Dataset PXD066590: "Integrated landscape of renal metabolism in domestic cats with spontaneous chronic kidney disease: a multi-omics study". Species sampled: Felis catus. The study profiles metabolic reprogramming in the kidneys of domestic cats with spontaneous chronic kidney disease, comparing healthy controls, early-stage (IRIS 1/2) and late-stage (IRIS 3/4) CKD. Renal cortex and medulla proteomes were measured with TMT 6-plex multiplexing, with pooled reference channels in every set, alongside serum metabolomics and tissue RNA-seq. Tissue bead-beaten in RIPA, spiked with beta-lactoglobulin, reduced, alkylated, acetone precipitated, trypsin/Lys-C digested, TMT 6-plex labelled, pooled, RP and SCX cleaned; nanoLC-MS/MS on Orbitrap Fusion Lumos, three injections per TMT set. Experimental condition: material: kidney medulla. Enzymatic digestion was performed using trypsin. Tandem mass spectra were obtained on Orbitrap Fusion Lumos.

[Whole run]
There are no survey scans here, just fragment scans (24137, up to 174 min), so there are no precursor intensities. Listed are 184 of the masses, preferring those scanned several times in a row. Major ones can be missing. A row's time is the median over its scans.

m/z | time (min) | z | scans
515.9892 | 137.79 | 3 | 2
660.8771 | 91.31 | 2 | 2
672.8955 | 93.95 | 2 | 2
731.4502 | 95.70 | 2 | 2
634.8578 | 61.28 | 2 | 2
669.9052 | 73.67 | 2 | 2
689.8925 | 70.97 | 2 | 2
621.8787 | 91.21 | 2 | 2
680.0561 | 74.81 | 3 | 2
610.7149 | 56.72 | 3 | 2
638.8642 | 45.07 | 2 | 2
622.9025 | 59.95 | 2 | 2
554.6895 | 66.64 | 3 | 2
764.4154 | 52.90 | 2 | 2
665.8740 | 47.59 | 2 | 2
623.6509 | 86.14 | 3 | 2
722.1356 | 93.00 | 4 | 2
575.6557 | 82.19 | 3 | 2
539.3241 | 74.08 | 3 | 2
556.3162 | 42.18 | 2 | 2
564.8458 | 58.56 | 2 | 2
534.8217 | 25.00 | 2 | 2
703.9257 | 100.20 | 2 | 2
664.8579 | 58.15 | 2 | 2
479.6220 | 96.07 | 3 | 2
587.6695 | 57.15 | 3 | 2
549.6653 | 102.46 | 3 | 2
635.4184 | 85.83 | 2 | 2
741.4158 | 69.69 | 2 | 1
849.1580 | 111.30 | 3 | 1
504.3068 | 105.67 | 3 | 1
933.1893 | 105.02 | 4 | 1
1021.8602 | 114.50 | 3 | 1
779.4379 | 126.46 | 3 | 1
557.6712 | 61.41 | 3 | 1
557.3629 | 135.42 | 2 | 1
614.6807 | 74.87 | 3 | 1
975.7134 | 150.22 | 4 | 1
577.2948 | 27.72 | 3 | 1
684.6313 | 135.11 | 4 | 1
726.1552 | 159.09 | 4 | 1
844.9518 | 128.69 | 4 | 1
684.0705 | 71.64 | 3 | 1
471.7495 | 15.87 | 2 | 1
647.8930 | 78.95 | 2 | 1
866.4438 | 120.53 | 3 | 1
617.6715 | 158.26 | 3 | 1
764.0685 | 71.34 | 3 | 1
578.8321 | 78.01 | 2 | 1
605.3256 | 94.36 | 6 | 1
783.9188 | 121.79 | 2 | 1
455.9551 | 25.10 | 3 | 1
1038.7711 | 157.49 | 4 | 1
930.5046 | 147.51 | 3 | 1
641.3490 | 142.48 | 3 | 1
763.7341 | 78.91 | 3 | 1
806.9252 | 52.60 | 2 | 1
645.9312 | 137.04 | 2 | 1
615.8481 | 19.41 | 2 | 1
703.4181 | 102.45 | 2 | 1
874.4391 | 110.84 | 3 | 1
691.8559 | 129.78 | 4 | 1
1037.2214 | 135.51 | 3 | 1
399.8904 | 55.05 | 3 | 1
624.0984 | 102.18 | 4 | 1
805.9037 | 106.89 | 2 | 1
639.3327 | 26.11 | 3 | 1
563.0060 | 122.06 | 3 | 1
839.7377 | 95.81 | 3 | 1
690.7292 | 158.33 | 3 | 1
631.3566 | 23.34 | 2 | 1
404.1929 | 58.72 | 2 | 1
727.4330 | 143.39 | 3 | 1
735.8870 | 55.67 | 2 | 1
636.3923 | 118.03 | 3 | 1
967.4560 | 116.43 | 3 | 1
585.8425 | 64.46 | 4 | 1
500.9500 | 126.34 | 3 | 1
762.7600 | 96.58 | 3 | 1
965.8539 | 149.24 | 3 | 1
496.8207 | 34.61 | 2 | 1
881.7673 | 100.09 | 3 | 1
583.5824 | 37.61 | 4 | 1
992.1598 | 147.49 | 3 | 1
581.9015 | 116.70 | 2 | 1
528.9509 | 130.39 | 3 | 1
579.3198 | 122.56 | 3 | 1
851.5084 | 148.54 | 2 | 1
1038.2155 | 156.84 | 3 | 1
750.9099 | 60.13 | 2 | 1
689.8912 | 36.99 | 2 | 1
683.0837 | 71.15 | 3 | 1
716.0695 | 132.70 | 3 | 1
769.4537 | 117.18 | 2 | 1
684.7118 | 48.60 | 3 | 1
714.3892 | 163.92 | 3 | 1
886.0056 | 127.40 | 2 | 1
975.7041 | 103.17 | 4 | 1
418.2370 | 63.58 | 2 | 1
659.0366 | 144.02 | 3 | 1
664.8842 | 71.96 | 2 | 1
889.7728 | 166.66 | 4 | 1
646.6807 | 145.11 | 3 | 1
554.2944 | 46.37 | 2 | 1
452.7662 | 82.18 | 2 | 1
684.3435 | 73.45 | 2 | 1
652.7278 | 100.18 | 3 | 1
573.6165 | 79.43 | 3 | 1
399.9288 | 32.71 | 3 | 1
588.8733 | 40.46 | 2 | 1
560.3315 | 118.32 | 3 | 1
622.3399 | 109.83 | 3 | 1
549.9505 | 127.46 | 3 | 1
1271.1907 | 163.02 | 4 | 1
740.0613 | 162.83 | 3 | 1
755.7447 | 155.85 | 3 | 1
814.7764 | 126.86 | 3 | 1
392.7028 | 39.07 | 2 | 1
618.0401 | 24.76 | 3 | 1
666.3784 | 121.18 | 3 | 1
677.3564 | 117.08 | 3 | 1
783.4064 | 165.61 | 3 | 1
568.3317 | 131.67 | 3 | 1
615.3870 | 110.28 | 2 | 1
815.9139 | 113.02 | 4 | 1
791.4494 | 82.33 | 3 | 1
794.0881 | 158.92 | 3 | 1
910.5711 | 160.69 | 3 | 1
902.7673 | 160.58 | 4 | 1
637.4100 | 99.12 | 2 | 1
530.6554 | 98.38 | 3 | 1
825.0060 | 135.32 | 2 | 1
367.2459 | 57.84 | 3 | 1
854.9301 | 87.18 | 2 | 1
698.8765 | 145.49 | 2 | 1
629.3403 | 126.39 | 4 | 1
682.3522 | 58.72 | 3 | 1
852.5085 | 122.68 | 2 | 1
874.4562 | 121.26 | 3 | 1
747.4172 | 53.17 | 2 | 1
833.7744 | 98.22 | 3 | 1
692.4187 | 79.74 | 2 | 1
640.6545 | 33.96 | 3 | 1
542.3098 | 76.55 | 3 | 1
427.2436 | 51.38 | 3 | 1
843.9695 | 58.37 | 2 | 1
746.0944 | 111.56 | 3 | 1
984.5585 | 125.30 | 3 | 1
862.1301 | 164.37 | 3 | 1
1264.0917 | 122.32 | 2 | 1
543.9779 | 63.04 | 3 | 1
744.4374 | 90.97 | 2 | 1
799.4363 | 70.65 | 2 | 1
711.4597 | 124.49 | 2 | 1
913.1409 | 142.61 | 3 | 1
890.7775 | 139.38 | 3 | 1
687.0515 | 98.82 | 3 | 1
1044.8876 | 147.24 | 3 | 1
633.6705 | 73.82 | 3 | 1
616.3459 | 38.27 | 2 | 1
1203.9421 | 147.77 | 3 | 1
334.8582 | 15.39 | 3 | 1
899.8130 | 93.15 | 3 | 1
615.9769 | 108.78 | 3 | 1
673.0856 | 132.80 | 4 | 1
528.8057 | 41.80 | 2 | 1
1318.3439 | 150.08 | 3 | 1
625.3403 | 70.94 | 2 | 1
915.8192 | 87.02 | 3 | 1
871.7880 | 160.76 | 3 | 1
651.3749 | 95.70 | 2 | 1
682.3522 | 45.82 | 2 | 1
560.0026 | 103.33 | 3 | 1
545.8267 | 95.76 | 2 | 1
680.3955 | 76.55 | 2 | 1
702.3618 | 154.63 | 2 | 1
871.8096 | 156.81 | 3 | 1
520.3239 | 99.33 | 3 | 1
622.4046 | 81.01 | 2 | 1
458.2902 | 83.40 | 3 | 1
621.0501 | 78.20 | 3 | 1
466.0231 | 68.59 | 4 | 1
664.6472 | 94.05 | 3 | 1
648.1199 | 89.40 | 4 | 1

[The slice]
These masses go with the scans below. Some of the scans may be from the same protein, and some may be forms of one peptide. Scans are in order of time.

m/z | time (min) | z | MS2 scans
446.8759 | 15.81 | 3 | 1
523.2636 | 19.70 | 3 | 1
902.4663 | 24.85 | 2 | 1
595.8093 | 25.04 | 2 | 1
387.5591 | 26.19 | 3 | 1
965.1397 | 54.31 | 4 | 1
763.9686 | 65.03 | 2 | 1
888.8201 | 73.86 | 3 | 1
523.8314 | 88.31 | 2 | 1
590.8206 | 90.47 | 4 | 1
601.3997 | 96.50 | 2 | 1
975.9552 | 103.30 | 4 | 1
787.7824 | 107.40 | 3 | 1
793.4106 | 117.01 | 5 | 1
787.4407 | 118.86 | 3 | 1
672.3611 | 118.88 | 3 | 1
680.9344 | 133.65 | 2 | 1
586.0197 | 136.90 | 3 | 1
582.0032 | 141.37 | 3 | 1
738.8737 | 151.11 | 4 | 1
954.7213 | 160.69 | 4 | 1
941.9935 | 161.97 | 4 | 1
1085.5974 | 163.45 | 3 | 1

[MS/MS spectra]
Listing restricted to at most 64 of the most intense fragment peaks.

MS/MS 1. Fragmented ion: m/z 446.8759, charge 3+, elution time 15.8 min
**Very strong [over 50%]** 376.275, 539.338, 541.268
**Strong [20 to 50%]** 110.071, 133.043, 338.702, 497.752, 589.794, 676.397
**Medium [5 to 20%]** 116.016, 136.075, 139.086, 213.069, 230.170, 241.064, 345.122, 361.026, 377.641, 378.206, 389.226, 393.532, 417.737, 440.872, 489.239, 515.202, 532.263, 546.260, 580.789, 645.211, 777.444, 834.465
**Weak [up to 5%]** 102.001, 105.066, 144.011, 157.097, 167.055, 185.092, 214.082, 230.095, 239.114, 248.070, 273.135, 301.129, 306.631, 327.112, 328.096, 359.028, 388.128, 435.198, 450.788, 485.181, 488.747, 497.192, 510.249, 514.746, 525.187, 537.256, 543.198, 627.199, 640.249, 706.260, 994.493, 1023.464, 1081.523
Sequence: C[Carbamidomethyl]PSC[Carbamidomethyl]GTHYK[TMT6plex], 0.99
Source protein: Cytochrome c oxidase subunit 5B, mitochondrial (COX5B, A0ABI7XDT4)
Peak identities: 539.338 [y2]; 541.268 [y7(2+)]; 376.275 [y1]; 338.702 [y3(2+)]; 133.043 [a1]; 110.071 [immonium H]; 676.397 [y3]; 497.752 [y6(2+)]; 589.794 [y8(2+)]; 532.263 [y7-H2O(2+)]; 417.737 [y5(2+)]; 834.465 [y5]; 230.170 [cleaved tag]; 393.532 [y8(3+)]; 389.226 [y4(2+)]; 489.239 [y6-NH3(2+)]; 440.872 [p-H2O(3+)]; 136.075 [immonium Y]; 580.789 [y8-H2O(2+)]; 345.122 [b3]; 645.211 [b6-H2O]; 777.444 [y4]; 640.249 [int(PSC[Carbamidomethyl]GTH)]; 230.095 [a2]; 327.112 [b3-H2O]; 488.747 [y6-H2O(2+)]; 248.070 [int(SC[Carbamidomethyl])]; 301.129 [int(HY)]; 157.097 [int(PS-CO)]; 239.114 [int(TH)]; 994.493 [y6]; 273.135 [int(HY-CO)]; 1081.523 [y7]; 185.092 [int(PS)]

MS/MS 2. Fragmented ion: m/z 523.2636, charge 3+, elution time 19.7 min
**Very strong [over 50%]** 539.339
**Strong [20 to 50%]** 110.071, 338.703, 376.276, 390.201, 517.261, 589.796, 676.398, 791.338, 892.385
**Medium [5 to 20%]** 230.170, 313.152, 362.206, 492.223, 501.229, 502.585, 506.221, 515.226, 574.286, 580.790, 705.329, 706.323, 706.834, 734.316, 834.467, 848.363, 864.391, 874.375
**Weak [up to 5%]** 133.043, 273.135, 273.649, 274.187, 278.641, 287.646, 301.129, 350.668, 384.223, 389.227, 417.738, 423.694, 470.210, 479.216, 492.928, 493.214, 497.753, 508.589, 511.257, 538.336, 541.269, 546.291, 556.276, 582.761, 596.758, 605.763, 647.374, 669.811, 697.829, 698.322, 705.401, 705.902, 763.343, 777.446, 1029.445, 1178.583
Relative to scan 1, the neutral mass is about 229.16 Da heavier. Shared peaks include that scan's y3(2+), y4, y4(2+), y5, y5(2+), y6(2+), y7(2+) and y8(2+). Shifted by that mass: that scan's b3 to 574.286.
Sequence: [TMT6plex]-C[Carbamidomethyl]PSC[Carbamidomethyl]GTHYK[TMT6plex], 0.99
Source protein: Cytochrome c oxidase subunit 5B, mitochondrial (COX5B, A0ABI7XDT4)
Peak identities: 539.339 [y2]; 892.385 [b6]; 376.276 [y1]; 110.071 [immonium H]; 338.703 [y3(2+)]; 390.201 [b1]; 517.261 [p-H2O(3+)]; 589.796 [y8(2+)]; 676.398 [y3]; 791.338 [b5]; 864.391 [a6]; 230.170 [cleaved tag]; 874.375 [b6-H2O]; 515.226 [b7(2+)]; 574.286 [b3]; 734.316 [b4]; 706.323 [a4]; 362.206 [a1]; 580.790 [y8-H2O(2+)]; 506.221 [b7-H2O(2+)]; 834.467 [y5]; 497.753 [y6(2+)]; 556.276 [b3-H2O]; 133.043 [immonium C(cam)]; 777.446 [y4]; 389.227 [y4(2+)]; 596.758 [b8(2+)]; 273.135 [int(HY-CO)]; 1178.583 [y8]; 301.129 [int(HY)]; 541.269 [y7(2+)]; 417.738 [y5(2+)]; 763.343 [a5]; 1029.445 [b7]; 546.291 [a3]

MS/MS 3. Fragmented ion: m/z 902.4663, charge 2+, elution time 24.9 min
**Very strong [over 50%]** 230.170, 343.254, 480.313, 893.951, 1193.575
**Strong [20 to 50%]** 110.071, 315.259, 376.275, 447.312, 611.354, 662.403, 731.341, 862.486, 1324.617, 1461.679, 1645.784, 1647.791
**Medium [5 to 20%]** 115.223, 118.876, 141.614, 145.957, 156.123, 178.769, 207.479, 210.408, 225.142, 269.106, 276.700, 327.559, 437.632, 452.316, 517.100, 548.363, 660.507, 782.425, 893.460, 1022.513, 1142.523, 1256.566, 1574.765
Sequence: [TMT6plex]-IHMGNC[Carbamidomethyl]AENTAK[TMT6plex], 0.99
Source protein: Acetyl-CoA acetyltransferase, mitochondrial (ACAT1, A0ABI7XE45)
Peak identities: 230.170 [cleaved tag]; 480.313 [b2]; 1193.575 [y9]; 343.254 [b1]; 893.951 [p-NH3(2+)]; 731.341 [y11(2+)]; 376.275 [y1]; 315.259 [a1]; 611.354 [b3]; 1461.679 [y11]; 662.403 [y4]; 1324.617 [y10]; 862.486 [y6]; 447.312 [y2]; 110.071 [immonium H]; 893.460 [p-H2O(2+)]; 1022.513 [y7]; 1142.523 [b8]; 452.316 [a2]; 782.425 [b5]; 1256.566 [b9]; 548.363 [y3]; 269.106 [int(HM)]

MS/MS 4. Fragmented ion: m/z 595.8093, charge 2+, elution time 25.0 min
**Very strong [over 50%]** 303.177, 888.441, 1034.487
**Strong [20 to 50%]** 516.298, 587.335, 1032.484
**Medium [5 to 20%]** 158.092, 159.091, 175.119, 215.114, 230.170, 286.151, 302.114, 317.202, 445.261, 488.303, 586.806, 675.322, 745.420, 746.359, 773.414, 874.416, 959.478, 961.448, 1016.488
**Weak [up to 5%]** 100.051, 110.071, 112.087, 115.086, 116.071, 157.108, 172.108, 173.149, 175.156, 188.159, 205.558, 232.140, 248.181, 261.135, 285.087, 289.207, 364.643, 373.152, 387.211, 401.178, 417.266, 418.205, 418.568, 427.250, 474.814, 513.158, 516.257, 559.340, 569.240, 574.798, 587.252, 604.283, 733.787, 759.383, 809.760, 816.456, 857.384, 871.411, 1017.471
Sequence: [TMT6plex]-SQAAWDAGR, 0.99
Source protein: Acetyl-CoA acetyltransferase, mitochondrial (ACAT1, A0ABI7XE45)
Peak identities: 303.177 [y3]; 888.441 [b6]; 587.335 [b4]; 516.298 [b3]; 230.170 [cleaved tag]; 175.119 [y1]; 445.261 [b2]; 586.806 [p-H2O(2+)]; 317.202 [b1]; 773.414 [b5]; 158.092 [y1-NH3]; 215.114 [y2-NH3]; 159.091 [immonium W]; 874.416 [y8]; 959.478 [b7]; 746.359 [y7]; 488.303 [a3]; 286.151 [y3-NH3]; 302.114 [int(WD)]; 675.322 [y6]; 745.420 [a5]; 289.207 [a1]; 604.283 [y5]; 401.178 [y4-NH3]; 417.266 [a2]; 418.205 [y4]; 112.087 [immonium R-NH3]; 587.252 [y5-NH3]; 559.340 [a4]; 232.140 [y2]; 857.384 [y8-NH3]; 373.152 [int(AWD)]; 871.411 [b6-NH3]; 157.108 [y1-H2O]; 427.250 [b2-H2O]

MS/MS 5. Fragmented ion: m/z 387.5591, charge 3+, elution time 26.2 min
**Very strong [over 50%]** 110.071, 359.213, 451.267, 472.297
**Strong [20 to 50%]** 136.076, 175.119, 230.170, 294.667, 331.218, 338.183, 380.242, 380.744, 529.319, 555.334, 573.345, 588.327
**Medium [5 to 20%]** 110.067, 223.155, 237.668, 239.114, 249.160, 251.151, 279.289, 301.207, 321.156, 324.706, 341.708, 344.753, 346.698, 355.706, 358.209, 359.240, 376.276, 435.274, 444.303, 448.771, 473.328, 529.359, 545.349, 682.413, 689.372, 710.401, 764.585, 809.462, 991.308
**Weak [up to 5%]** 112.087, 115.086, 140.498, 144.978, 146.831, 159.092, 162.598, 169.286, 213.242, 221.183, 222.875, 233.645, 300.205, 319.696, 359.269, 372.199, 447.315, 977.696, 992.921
Sequence: [TMT6plex]-ELTHIYR, 0.90
Source protein: Oxysterol-binding protein (OSBP, A0ABI8APW9)
Peak identities: 110.071 [immonium H]; 359.213 [b1]; 451.267 [y3]; 472.297 [b2]; 175.119 [y1]; 338.183 [y2]; 573.345 [b3]; 230.170 [cleaved tag]; 136.076 [immonium Y]; 588.327 [y4]; 555.334 [b3-H2O]; 331.218 [a1]; 294.667 [y4(2+)]; 223.155 [int(HI-CO)]; 444.303 [a2]; 321.156 [y2-NH3]; 545.349 [a3]; 239.114 [int(TH)]; 689.372 [y5]; 355.706 [b4(2+)]; 346.698 [b4-H2O(2+)]; 682.413 [a4]; 710.401 [b4]; 251.151 [int(HI)]; 112.087 [immonium R-NH3]

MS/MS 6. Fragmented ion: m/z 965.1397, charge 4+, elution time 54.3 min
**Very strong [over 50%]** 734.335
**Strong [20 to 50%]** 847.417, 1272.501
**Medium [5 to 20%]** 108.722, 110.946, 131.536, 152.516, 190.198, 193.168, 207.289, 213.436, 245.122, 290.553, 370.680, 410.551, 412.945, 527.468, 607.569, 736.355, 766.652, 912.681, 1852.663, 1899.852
Sequence: [TMT6plex]-TC[Carbamidomethyl]QDINEC[Carbamidomethyl]ETTNEC[Carbamidomethyl]REDEM[Oxidation]C[Carbamidomethyl]WNYHGGFR picked at isotope +1, 0.60
Source protein: EGF-like domain-containing protein (EFEMP1, A0ABI7VR07), if the peptide is right
Peak identities: 734.335 [b4]; 847.417 [b5]; 736.355 [y6]

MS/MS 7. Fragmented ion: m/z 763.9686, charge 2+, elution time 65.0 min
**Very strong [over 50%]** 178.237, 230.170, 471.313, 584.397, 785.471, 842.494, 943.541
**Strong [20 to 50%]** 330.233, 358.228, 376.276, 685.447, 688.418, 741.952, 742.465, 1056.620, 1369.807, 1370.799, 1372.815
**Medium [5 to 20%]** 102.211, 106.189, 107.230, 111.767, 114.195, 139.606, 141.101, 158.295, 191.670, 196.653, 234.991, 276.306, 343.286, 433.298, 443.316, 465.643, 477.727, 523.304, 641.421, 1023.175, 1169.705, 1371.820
Sequence: [TMT6plex]-GAILTGPPGTGK[TMT6plex], 0.99
Source protein: AAA+ ATPase domain-containing protein (AFG3L2, A0ABI7W9F3)
Peak identities: 471.313 [b3]; 842.494 [y7]; 785.471 [y6]; 584.397 [b4]; 230.170 [cleaved tag]; 943.541 [y8]; 358.228 [b2]; 742.465 [b6]; 685.447 [b5]; 688.418 [y5]; 1056.620 [y9]; 376.276 [y1]; 330.233 [a2]; 1169.705 [y10]; 443.316 [a3]; 433.298 [y2]

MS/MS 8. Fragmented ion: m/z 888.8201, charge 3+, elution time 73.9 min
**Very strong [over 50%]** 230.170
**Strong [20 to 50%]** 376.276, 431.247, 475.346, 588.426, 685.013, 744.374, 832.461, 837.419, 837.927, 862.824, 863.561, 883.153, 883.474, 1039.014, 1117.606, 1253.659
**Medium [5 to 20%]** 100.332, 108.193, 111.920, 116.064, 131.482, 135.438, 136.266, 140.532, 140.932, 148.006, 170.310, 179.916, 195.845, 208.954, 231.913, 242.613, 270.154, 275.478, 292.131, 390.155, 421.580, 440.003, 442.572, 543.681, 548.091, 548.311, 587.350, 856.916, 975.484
Sequence: [TMT6plex]-SNPSENEEK[TMT6plex]EAQFQLVK[TMT6plex], 0.90
Source protein: DnaJ homolog subfamily C member 3 (DNAJC3, A0ABI7Y6E4)
Peak identities: 230.170 [cleaved tag]; 376.276 [y1]; 1117.606 [y15(2+)]; 837.927 [b11(2+) M+1]; 431.247 [b2]; 1039.014 [b14(2+)]; 863.561 [y5]; 475.346 [y2]; 837.419 [b11(2+)]; 883.153 [p-NH3(3+)]; 744.374 [b5]; 588.426 [y3]; 587.350 [y8-H2O(2+)]

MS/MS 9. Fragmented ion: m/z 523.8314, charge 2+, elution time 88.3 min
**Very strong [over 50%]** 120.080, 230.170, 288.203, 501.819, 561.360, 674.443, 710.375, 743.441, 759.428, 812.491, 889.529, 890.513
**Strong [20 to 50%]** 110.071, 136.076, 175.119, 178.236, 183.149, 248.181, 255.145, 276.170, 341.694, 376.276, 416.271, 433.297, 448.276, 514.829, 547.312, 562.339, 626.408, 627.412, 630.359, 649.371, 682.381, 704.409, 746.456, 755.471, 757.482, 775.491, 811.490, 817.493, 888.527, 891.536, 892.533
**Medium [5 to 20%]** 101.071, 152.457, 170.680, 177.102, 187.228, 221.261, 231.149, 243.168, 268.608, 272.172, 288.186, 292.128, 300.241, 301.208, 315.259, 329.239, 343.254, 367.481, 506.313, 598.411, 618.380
Sequence: [TMT6plex]-AFLLTPR, 0.80
Source protein: Apolipoprotein M (APOM, A0ABI7ZGX9), if the peptide is right
Peak identities: 230.170 [cleaved tag]; 120.080 [immonium F]; 561.360 [b3]; 674.443 [b4]; 255.145 [y2-NH3]; 775.491 [b5]; 448.276 [b2]; 175.119 [y1]; 514.829 [p-H2O(2+)]; 746.456 [y6]; 757.482 [b5-H2O]; 272.172 [y2]; 301.208 [b1]

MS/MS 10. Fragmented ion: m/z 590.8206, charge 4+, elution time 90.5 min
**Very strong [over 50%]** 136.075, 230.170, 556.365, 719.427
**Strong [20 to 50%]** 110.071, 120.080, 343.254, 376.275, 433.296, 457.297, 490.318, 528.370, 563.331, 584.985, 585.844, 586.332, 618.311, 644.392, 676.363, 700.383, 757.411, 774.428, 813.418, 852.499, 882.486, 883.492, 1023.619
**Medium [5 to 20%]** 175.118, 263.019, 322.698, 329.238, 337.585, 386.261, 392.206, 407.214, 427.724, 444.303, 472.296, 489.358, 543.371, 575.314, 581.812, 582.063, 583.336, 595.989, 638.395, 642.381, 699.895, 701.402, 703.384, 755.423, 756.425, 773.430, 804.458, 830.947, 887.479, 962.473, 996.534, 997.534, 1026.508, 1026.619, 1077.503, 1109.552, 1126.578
Sequence: [TMT6plex]-LENNFDDIK[TMT6plex]HTTLGER, 0.99
Source protein: Dihydropyrimidine dehydrogenase [NADP(+)] (DPYD, A0ABI7YEE6)
Peak identities: 230.170 [cleaved tag]; 700.383 [b4]; 757.411 [y11(2+)]; 774.428 [b9(2+)]; 120.080 [immonium F]; 343.254 [b1]; 585.844 [y8(2+)]; 110.071 [immonium H]; 676.363 [y6]; 813.418 [y7]; 575.314 [y5]; 1077.503 [b7]; 175.118 [y1]; 472.296 [b2]; 699.895 [y10(2+)]; 962.473 [b6]; 642.381 [y9(2+)]; 830.947 [y12(2+)]; 595.989 [b11(3+)]; 701.402 [int(DDIK[TMT6plex])]; 407.214 [y7(2+)]; 444.303 [a2]

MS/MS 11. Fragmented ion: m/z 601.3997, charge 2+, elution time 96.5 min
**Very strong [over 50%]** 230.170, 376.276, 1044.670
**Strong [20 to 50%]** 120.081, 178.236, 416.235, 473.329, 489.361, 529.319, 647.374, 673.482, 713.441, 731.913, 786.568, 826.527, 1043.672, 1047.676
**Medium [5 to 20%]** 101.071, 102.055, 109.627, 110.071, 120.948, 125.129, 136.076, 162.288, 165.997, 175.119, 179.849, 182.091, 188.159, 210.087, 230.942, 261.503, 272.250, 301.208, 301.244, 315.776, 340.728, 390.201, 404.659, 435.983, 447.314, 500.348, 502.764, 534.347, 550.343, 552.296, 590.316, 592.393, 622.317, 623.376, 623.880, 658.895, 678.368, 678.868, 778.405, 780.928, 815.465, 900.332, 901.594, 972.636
Sequence: [TMT6plex]-ADIALLK[TMT6plex], 0.70; alternatively [TMT6plex]-ADIALIK[TMT6plex], 0.30
Source protein: Plasminogen (PLG, A0ABI7ZLQ3)
Peak identities (best match): 230.170 [cleaved tag]; 376.276 [y1]; 416.235 [b2]; 713.441 [b5]; 529.319 [b3]; 786.568 [y5]; 673.482 [y4]; 489.361 [y2]; 826.527 [b6]; 301.208 [b1]; 901.594 [y6]; 592.393 [p-H2O(2+)]

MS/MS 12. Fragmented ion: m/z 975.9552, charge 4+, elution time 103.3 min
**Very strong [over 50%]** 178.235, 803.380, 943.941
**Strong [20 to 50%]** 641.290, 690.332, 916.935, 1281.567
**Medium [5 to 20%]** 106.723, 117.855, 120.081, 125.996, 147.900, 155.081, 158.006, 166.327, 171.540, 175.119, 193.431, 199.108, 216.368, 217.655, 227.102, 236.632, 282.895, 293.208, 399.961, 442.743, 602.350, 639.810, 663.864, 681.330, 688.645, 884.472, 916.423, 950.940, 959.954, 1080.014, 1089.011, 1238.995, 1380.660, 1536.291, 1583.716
Sequence: [TMT6plex]-RPASGADSFC[Carbamidomethyl]TPEPESLGSAAPGFPEQEEDELHR picked at isotope +1, 0.60
Source protein: Anion exchange protein (SLC4A2, A0ABI7ZZ76), if the peptide is right
Peak identities: 803.380 [b13(2+)]; 1281.567 [y10]; 690.332 [b11(2+)]; 641.290 [y10(2+)]; 916.423 [b15(2+)]; 442.743 [b7(2+)]; 1080.014 [b19-NH3(2+)]; 950.940 [b16-H2O(2+)]; 959.954 [b16(2+)]; 884.472 [b7]; 681.330 [b11-H2O(2+)]; 639.810 [b10(2+)]; 175.119 [y1]; 120.081 [immonium F]

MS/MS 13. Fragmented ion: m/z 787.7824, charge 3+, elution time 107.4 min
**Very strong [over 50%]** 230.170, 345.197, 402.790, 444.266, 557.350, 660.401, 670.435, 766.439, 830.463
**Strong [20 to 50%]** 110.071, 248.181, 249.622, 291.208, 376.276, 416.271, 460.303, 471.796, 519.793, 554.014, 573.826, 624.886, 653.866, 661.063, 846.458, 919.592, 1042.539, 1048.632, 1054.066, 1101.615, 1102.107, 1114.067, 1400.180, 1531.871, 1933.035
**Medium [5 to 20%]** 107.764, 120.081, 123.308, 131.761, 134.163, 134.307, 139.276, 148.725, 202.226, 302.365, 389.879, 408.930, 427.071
Sequence: [TMT6plex]-DVLIC[Carbamidomethyl]PDASLEDAK[TMT6plex]K[TMT6plex], 0.99
Source protein: DJ-1/PfpI domain-containing protein (PARK7, A0ABI7ZWL6)
Peak identities: 670.435 [b4]; 230.170 [cleaved tag]; 660.401 [y8(2+)]; 557.350 [b3]; 402.790 [y3(2+)]; 345.197 [b1]; 444.266 [b2]; 766.439 [y10(2+)]; 830.463 [b5]; 1042.539 [b7]; 376.276 [y1]; 846.458 [y11(2+)]; 919.592 [y4]; 1531.871 [y10]; 1048.632 [y5]; 416.271 [a2]; 624.886 [y7(2+)]; 460.303 [y4(2+)]

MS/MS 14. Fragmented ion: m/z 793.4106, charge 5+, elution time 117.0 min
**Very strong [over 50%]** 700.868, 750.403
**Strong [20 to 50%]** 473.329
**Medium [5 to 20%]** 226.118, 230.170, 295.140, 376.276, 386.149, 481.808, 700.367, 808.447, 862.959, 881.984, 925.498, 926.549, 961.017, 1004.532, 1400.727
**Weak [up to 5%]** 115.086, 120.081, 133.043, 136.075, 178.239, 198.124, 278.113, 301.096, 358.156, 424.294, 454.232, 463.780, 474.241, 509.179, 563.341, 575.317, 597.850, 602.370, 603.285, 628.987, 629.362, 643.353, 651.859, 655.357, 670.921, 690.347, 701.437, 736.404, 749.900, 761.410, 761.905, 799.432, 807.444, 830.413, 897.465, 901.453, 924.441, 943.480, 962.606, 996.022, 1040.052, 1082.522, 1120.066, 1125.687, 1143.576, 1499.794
Sequence: [TMT6plex]-K[TMT6plex]LFDYC[Carbamidomethyl]DVPQC[Carbamidomethyl]ASASFDC[Carbamidomethyl]GK[TMT6plex]PQVEPK[TMT6plex], 0.99
Source protein: Plasminogen (PLG, A0ABI7ZLQ3)
Peak identities: 700.868 [b7(2+)]; 750.403 [b8(2+)]; 473.329 [y2]; 481.808 [b4(2+)]; 226.118 [int(PQ)]; 925.498 [y12(2+)]; 1004.532 [y14(2+)]; 926.549 [y6]; 230.170 [cleaved tag]; 808.447 [y10(2+)]; 1400.727 [b7]; 881.984 [y11(2+)]; 862.959 [b10(2+)]; 376.276 [y1]; 386.149 [int(PQC[Carbamidomethyl])]; 961.017 [y13(2+)]; 1499.794 [b8]; 701.437 [y4]; 1040.052 [y15(2+)]; 120.081 [immonium F]; 602.370 [y3]; 962.606 [b4]; 690.347 [int(DC[Carbamidomethyl]GK[TMT6plex])]; 575.317 [int(C[Carbamidomethyl]GK[TMT6plex])]; 198.124 [int(PQ-CO)]; 643.353 [b6(2+)]; 133.043 [immonium C(cam)]; 463.780 [y6(2+)]; 1120.066 [y16(2+)]; 670.921 [y8(2+)]; 563.341 [b5(2+)]; 424.294 [b3(2+)]; 454.232 [int(PQVE)]; 996.022 [y14-NH3(2+)]; 136.075 [immonium Y]

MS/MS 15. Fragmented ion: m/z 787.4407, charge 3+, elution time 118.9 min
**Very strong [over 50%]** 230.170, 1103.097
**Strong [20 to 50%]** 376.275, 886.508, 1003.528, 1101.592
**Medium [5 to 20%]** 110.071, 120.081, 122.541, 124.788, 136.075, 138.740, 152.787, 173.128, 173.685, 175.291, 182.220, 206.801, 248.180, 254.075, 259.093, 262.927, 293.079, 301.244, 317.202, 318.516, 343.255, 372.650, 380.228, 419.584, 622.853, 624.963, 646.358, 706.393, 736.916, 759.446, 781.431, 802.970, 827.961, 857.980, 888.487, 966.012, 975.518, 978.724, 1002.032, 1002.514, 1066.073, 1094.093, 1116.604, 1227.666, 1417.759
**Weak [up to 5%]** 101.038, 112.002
Sequence: [TMT6plex]-SLSELESLRLPAESNEK[TMT6plex], 0.99
Source protein: Oxysterol-binding protein (OSBP, A0ABI8APW9)
Peak identities: 230.170 [cleaved tag]; 376.275 [y1]; 1003.528 [y7]; 622.853 [b9(2+)]; 1227.666 [b9-NH3]; 759.446 [b5]; 888.487 [b6]; 781.431 [p-H2O(3+)]; 317.202 [b1]; 706.393 [y4]; 646.358 [b4]; 857.980 [y13(2+)]; 966.012 [y15(2+)]; 736.916 [y11(2+)]; 1116.604 [y8]; 827.961 [b13(2+)]; 975.518 [b7]

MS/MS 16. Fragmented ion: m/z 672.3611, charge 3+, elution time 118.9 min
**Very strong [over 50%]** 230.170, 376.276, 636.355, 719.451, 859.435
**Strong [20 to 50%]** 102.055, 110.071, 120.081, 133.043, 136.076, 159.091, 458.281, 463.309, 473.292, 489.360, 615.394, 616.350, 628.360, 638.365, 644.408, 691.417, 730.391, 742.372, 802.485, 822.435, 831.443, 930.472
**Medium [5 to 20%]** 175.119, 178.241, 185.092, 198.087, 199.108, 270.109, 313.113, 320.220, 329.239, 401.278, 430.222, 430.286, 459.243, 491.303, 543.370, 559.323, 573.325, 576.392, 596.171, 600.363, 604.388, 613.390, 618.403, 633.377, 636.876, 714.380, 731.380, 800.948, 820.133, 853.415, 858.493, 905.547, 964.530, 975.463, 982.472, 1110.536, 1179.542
Sequence: [TMT6plex]-TAAYWC[Carbamidomethyl]QSVTELK[TMT6plex], 0.99
Source protein: Dihydropyrimidine dehydrogenase [NADP(+)] (DPYD, A0ABI7YEE6)
Peak identities: 636.355 [b4]; 376.276 [y1]; 230.170 [cleaved tag]; 719.451 [y4]; 489.360 [y2]; 822.435 [b5]; 136.076 [immonium Y]; 473.292 [b3]; 133.043 [immonium C(cam)]; 159.091 [immonium W]; 102.055 [immonium E]; 618.403 [y3]; 982.472 [b6]; 905.547 [y6]; 1179.542 [b8-H2O]

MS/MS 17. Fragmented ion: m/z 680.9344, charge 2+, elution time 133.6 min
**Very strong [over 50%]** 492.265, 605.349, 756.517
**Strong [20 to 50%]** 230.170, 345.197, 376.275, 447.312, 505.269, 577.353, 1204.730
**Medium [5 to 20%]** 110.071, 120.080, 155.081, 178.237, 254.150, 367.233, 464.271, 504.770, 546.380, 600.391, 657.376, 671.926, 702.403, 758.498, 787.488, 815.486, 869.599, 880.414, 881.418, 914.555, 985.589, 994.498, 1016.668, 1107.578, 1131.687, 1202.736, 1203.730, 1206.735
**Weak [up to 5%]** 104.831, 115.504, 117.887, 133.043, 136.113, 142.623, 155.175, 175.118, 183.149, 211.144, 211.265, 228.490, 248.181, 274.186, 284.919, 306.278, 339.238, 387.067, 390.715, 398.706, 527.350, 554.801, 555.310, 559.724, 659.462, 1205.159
Sequence: [TMT6plex]-DFLPLVAK[TMT6plex], 0.99
Source protein: Dihydropyrimidine dehydrogenase [NADP(+)] (DPYD, A0ABI7YEE6)
Peak identities: 756.517 [y5]; 605.349 [b3]; 492.265 [b2]; 345.197 [b1]; 376.275 [y1]; 230.170 [cleaved tag]; 577.353 [a3]; 447.312 [y2]; 815.486 [b5]; 464.271 [a2]; 546.380 [y3]; 869.599 [y6]; 120.080 [immonium F]; 1016.668 [y7]; 914.555 [b6]; 787.488 [a5]; 671.926 [p-H2O(2+)]; 702.403 [b4]; 985.589 [b7]; 211.144 [int(LP)]; 183.149 [int(LP-CO)]; 659.462 [y4]

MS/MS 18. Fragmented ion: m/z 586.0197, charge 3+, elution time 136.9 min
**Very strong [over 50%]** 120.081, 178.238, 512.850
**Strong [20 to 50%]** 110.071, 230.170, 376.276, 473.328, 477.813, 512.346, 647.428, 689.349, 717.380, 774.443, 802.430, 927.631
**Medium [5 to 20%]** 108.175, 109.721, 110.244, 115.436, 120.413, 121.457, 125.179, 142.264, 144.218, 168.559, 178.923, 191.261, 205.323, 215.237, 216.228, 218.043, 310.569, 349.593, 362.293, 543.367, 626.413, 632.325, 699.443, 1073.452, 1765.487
Sequence: [TMT6plex]-ELC[Carbamidomethyl]GLPPIASLK[TMT6plex], 0.90
Source protein: Phosphoinositide phospholipase C (PLCL1, A0ABI7YF64)
Peak identities: 376.276 [y1]; 230.170 [cleaved tag]; 802.430 [b5]; 647.428 [y4]; 477.813 [y7(2+)]; 689.349 [b4]; 774.443 [a5]; 632.325 [b3]

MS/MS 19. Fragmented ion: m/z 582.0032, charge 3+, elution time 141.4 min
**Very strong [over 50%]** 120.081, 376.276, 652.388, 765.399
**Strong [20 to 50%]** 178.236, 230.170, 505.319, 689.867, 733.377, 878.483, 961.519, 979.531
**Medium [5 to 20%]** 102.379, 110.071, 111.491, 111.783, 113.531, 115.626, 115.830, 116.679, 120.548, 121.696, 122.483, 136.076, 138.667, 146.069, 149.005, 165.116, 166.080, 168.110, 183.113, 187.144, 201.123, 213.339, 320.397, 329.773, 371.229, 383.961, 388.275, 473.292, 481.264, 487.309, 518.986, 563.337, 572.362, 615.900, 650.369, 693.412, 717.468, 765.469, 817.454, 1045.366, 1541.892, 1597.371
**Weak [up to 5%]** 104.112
Sequence: [TMT6plex]-LGYSDITIFEK[TMT6plex], 0.99
Source protein: Dihydropyrimidine dehydrogenase [NADP(+)] (DPYD, A0ABI7YEE6)
Peak identities: 765.399 [b5]; 652.388 [y3]; 376.276 [y1]; 120.081 [immonium F]; 505.319 [y2]; 961.519 [b7-H2O]; 230.170 [cleaved tag]; 979.531 [b7]; 878.483 [b6]; 765.469 [y4]; 136.076 [immonium Y]; 487.309 [y2-H2O]; 650.369 [b4]; 563.337 [b3]

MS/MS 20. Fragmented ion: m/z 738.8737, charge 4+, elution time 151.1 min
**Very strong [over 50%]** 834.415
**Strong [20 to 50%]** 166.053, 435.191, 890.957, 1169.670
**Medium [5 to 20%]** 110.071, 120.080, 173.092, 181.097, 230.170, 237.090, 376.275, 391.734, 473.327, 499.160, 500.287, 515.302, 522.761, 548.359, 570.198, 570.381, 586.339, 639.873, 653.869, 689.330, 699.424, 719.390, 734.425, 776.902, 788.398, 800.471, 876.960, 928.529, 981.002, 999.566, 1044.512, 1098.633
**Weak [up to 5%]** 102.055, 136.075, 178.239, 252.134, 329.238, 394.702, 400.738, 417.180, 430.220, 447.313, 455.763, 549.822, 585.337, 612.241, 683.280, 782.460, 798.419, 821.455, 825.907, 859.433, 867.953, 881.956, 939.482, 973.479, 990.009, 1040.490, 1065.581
Sequence: [TMT6plex]-AEGSDVANAVLDGADC[Carbamidomethyl]IMLSGETAK[TMT6plex], 0.90
Source protein: Pyruvate kinase PKM (PKM, P11979)
Peak identities: 376.275 [y1]; 689.330 [b5]; 230.170 [cleaved tag]; 788.398 [b6]; 548.359 [y3]; 734.425 [y5]; 1044.512 [b9]; 821.455 [y6]; 447.313 [y2]; 859.433 [b7]; 973.479 [b8]; 102.055 [immonium E]; 1065.581 [y8]

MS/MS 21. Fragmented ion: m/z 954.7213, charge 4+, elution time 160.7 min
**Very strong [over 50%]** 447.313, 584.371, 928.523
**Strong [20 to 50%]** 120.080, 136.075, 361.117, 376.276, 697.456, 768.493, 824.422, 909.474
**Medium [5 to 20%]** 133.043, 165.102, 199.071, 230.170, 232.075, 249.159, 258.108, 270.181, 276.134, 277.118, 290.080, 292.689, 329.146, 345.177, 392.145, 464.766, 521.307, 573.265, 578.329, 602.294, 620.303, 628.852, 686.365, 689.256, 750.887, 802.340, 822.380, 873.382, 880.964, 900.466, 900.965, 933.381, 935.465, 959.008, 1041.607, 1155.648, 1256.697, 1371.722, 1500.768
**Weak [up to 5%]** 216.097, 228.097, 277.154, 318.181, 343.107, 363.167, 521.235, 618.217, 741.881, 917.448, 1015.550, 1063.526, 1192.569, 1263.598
Sequence: no confident match

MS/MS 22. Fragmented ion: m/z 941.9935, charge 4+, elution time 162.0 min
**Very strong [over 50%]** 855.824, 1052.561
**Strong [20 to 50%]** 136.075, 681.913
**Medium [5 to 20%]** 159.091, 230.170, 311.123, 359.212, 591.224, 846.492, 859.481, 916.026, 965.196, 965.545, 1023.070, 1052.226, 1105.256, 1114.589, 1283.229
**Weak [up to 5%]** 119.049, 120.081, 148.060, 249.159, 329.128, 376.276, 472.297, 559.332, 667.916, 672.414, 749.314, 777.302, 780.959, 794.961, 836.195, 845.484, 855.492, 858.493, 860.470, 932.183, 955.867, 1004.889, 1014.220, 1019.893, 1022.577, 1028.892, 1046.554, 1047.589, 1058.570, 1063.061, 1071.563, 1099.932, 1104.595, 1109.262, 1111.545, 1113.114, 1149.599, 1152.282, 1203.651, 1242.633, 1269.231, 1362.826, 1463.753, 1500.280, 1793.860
Sequence: [TMT6plex]-EISLWFK[TMT6plex]PEELVDYK[TMT6plex]PC[Carbamidomethyl]AFDWIYE, 0.99
Source protein: Nucleoside diphosphate kinase (NME2, A0ABI7Y4P9)
Peak identities: 1052.561 [b20(3+)]; 855.824 [b15(3+)]; 681.913 [b7(2+)]; 136.075 [immonium Y]; 311.123 [y2]; 1023.070 [b13(2+)]; 230.170 [cleaved tag]; 859.481 [b10(2+)]; 1114.589 [b21(3+)]; 159.091 [immonium W]; 916.026 [b11(2+)]; 591.224 [int(PC[Carbamidomethyl]AFD)]; 965.196 [b18(3+)]; 1283.229 [b15(2+)]; 359.212 [b1]; 672.414 [b4]; 1152.282 [b22(3+)]; 1014.220 [b19(3+)]; 858.493 [b5]; 148.060 [y1]; 794.961 [b9(2+)]; 559.332 [b3]; 1104.595 [b14(2+)]; 120.081 [immonium F]; 472.297 [b2]; 777.302 [int(PC[Carbamidomethyl]AFDW)]; 1362.826 [b7]; 329.128 [int(PC[Carbamidomethyl]A)]

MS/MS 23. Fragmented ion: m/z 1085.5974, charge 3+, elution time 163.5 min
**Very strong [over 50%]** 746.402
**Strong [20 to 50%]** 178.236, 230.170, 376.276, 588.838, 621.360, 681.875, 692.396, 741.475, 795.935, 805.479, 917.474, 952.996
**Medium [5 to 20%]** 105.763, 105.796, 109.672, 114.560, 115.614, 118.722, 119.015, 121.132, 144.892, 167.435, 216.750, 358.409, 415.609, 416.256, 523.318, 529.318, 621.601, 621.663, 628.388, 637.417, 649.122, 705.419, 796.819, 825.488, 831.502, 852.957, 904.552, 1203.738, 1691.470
Sequence: [TMT6plex]-K[TMT6plex]EDITMWEVNEAFSLVVLANMK[TMT6plex], 0.99
Source protein: Acetyl-CoA acetyltransferase, mitochondrial (ACAT1, A0ABI7XE45)
Peak identities: 746.402 [b8(2+)]; 952.996 [b12(2+)]; 795.935 [b9(2+)]; 805.479 [y5]; 917.474 [b11(2+)]; 230.170 [cleaved tag]; 692.396 [y4]; 588.838 [b6(2+)]; 621.360 [y3]; 376.276 [y1]; 681.875 [b7(2+)]; 852.957 [b10(2+)]; 904.552 [y6]; 1203.738 [y9]; 831.502 [b3]; 523.318 [b5(2+)]; 416.256 [b3(2+)]

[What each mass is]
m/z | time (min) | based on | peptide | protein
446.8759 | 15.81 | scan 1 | C[Carbamidomethyl]PSC[Carbamidomethyl]GTHYK[TMT6plex] | COX5B
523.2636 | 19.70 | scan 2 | [TMT6plex]-C[Carbamidomethyl]PSC[Carbamidomethyl]GTHYK[TMT6plex] | COX5B
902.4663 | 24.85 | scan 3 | [TMT6plex]-IHMGNC[Carbamidomethyl]AENTAK[TMT6plex] | ACAT1
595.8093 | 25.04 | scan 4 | [TMT6plex]-SQAAWDAGR | ACAT1
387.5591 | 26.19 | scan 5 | [TMT6plex]-ELTHIYR | OSBP
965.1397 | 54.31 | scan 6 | [TMT6plex]-TC[Carbamidomethyl]QDINEC[Carbamidomethyl]ETTNEC[Carbamidomethyl]REDEM[Oxidation]C[Carbamidomethyl]WNYHGGFR picked at isotope +1 (uncertain) | EFEMP1, if the peptide is right
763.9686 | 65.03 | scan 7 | [TMT6plex]-GAILTGPPGTGK[TMT6plex] | AFG3L2
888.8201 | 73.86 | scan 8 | [TMT6plex]-SNPSENEEK[TMT6plex]EAQFQLVK[TMT6plex] | DNAJC3
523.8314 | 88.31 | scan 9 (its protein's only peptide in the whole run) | [TMT6plex]-AFLLTPR (uncertain) | APOM, if the peptide is right (rests on one peptide)
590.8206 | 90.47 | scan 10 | [TMT6plex]-LENNFDDIK[TMT6plex]HTTLGER | DPYD
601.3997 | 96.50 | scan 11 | [TMT6plex]-ADIALLK[TMT6plex] (I or L uncertain) | PLG
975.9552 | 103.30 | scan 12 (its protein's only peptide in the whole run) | [TMT6plex]-RPASGADSFC[Carbamidomethyl]TPEPESLGSAAPGFPEQEEDELHR picked at isotope +1 (uncertain) | SLC4A2, if the peptide is right (rests on one peptide)
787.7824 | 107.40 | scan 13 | [TMT6plex]-DVLIC[Carbamidomethyl]PDASLEDAK[TMT6plex]K[TMT6plex] | PARK7
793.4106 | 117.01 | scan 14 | [TMT6plex]-K[TMT6plex]LFDYC[Carbamidomethyl]DVPQC[Carbamidomethyl]ASASFDC[Carbamidomethyl]GK[TMT6plex]PQVEPK[TMT6plex] | PLG
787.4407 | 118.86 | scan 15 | [TMT6plex]-SLSELESLRLPAESNEK[TMT6plex] | OSBP
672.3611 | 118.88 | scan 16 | [TMT6plex]-TAAYWC[Carbamidomethyl]QSVTELK[TMT6plex] | DPYD
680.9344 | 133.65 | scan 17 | [TMT6plex]-DFLPLVAK[TMT6plex] | DPYD
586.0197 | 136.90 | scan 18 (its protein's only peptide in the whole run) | [TMT6plex]-ELC[Carbamidomethyl]GLPPIASLK[TMT6plex] | PLCL1 (rests on one peptide)
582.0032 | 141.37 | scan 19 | [TMT6plex]-LGYSDITIFEK[TMT6plex] | DPYD
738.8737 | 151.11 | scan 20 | [TMT6plex]-AEGSDVANAVLDGADC[Carbamidomethyl]IMLSGETAK[TMT6plex] | PKM
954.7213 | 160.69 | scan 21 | unknown | -
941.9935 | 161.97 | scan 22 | [TMT6plex]-EISLWFK[TMT6plex]PEELVDYK[TMT6plex]PC[Carbamidomethyl]AFDWIYE | NME2
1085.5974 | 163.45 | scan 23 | [TMT6plex]-K[TMT6plex]EDITMWEVNEAFSLVVLANMK[TMT6plex] | ACAT1

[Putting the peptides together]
- Scans 3, 4 and 23: 3 peptides of Acetyl-CoA acetyltransferase, mitochondrial (ACAT1, A0ABI7XE45). These scans cover residues 191-202, 222-230 and 344-365 of its 427 residues.
- Scans 5 and 15: 2 peptides of Oxysterol-binding protein (OSBP, A0ABI8APW9). These scans cover residues 239-255 and 783-789 of its 808 residues.
- Scans 10, 16, 17 and 19: 4 peptides of Dihydropyrimidine dehydrogenase [NADP(+)] (DPYD, A0ABI7YEE6). These scans cover residues 55-70, 209-219, 308-315 and 617-629 of its 1045 residues.
- Scans 11 and 14: 2 peptides of Plasminogen (PLG, A0ABI7ZLQ3). These scans cover residues 552-577 and 666-672 of its 812 residues.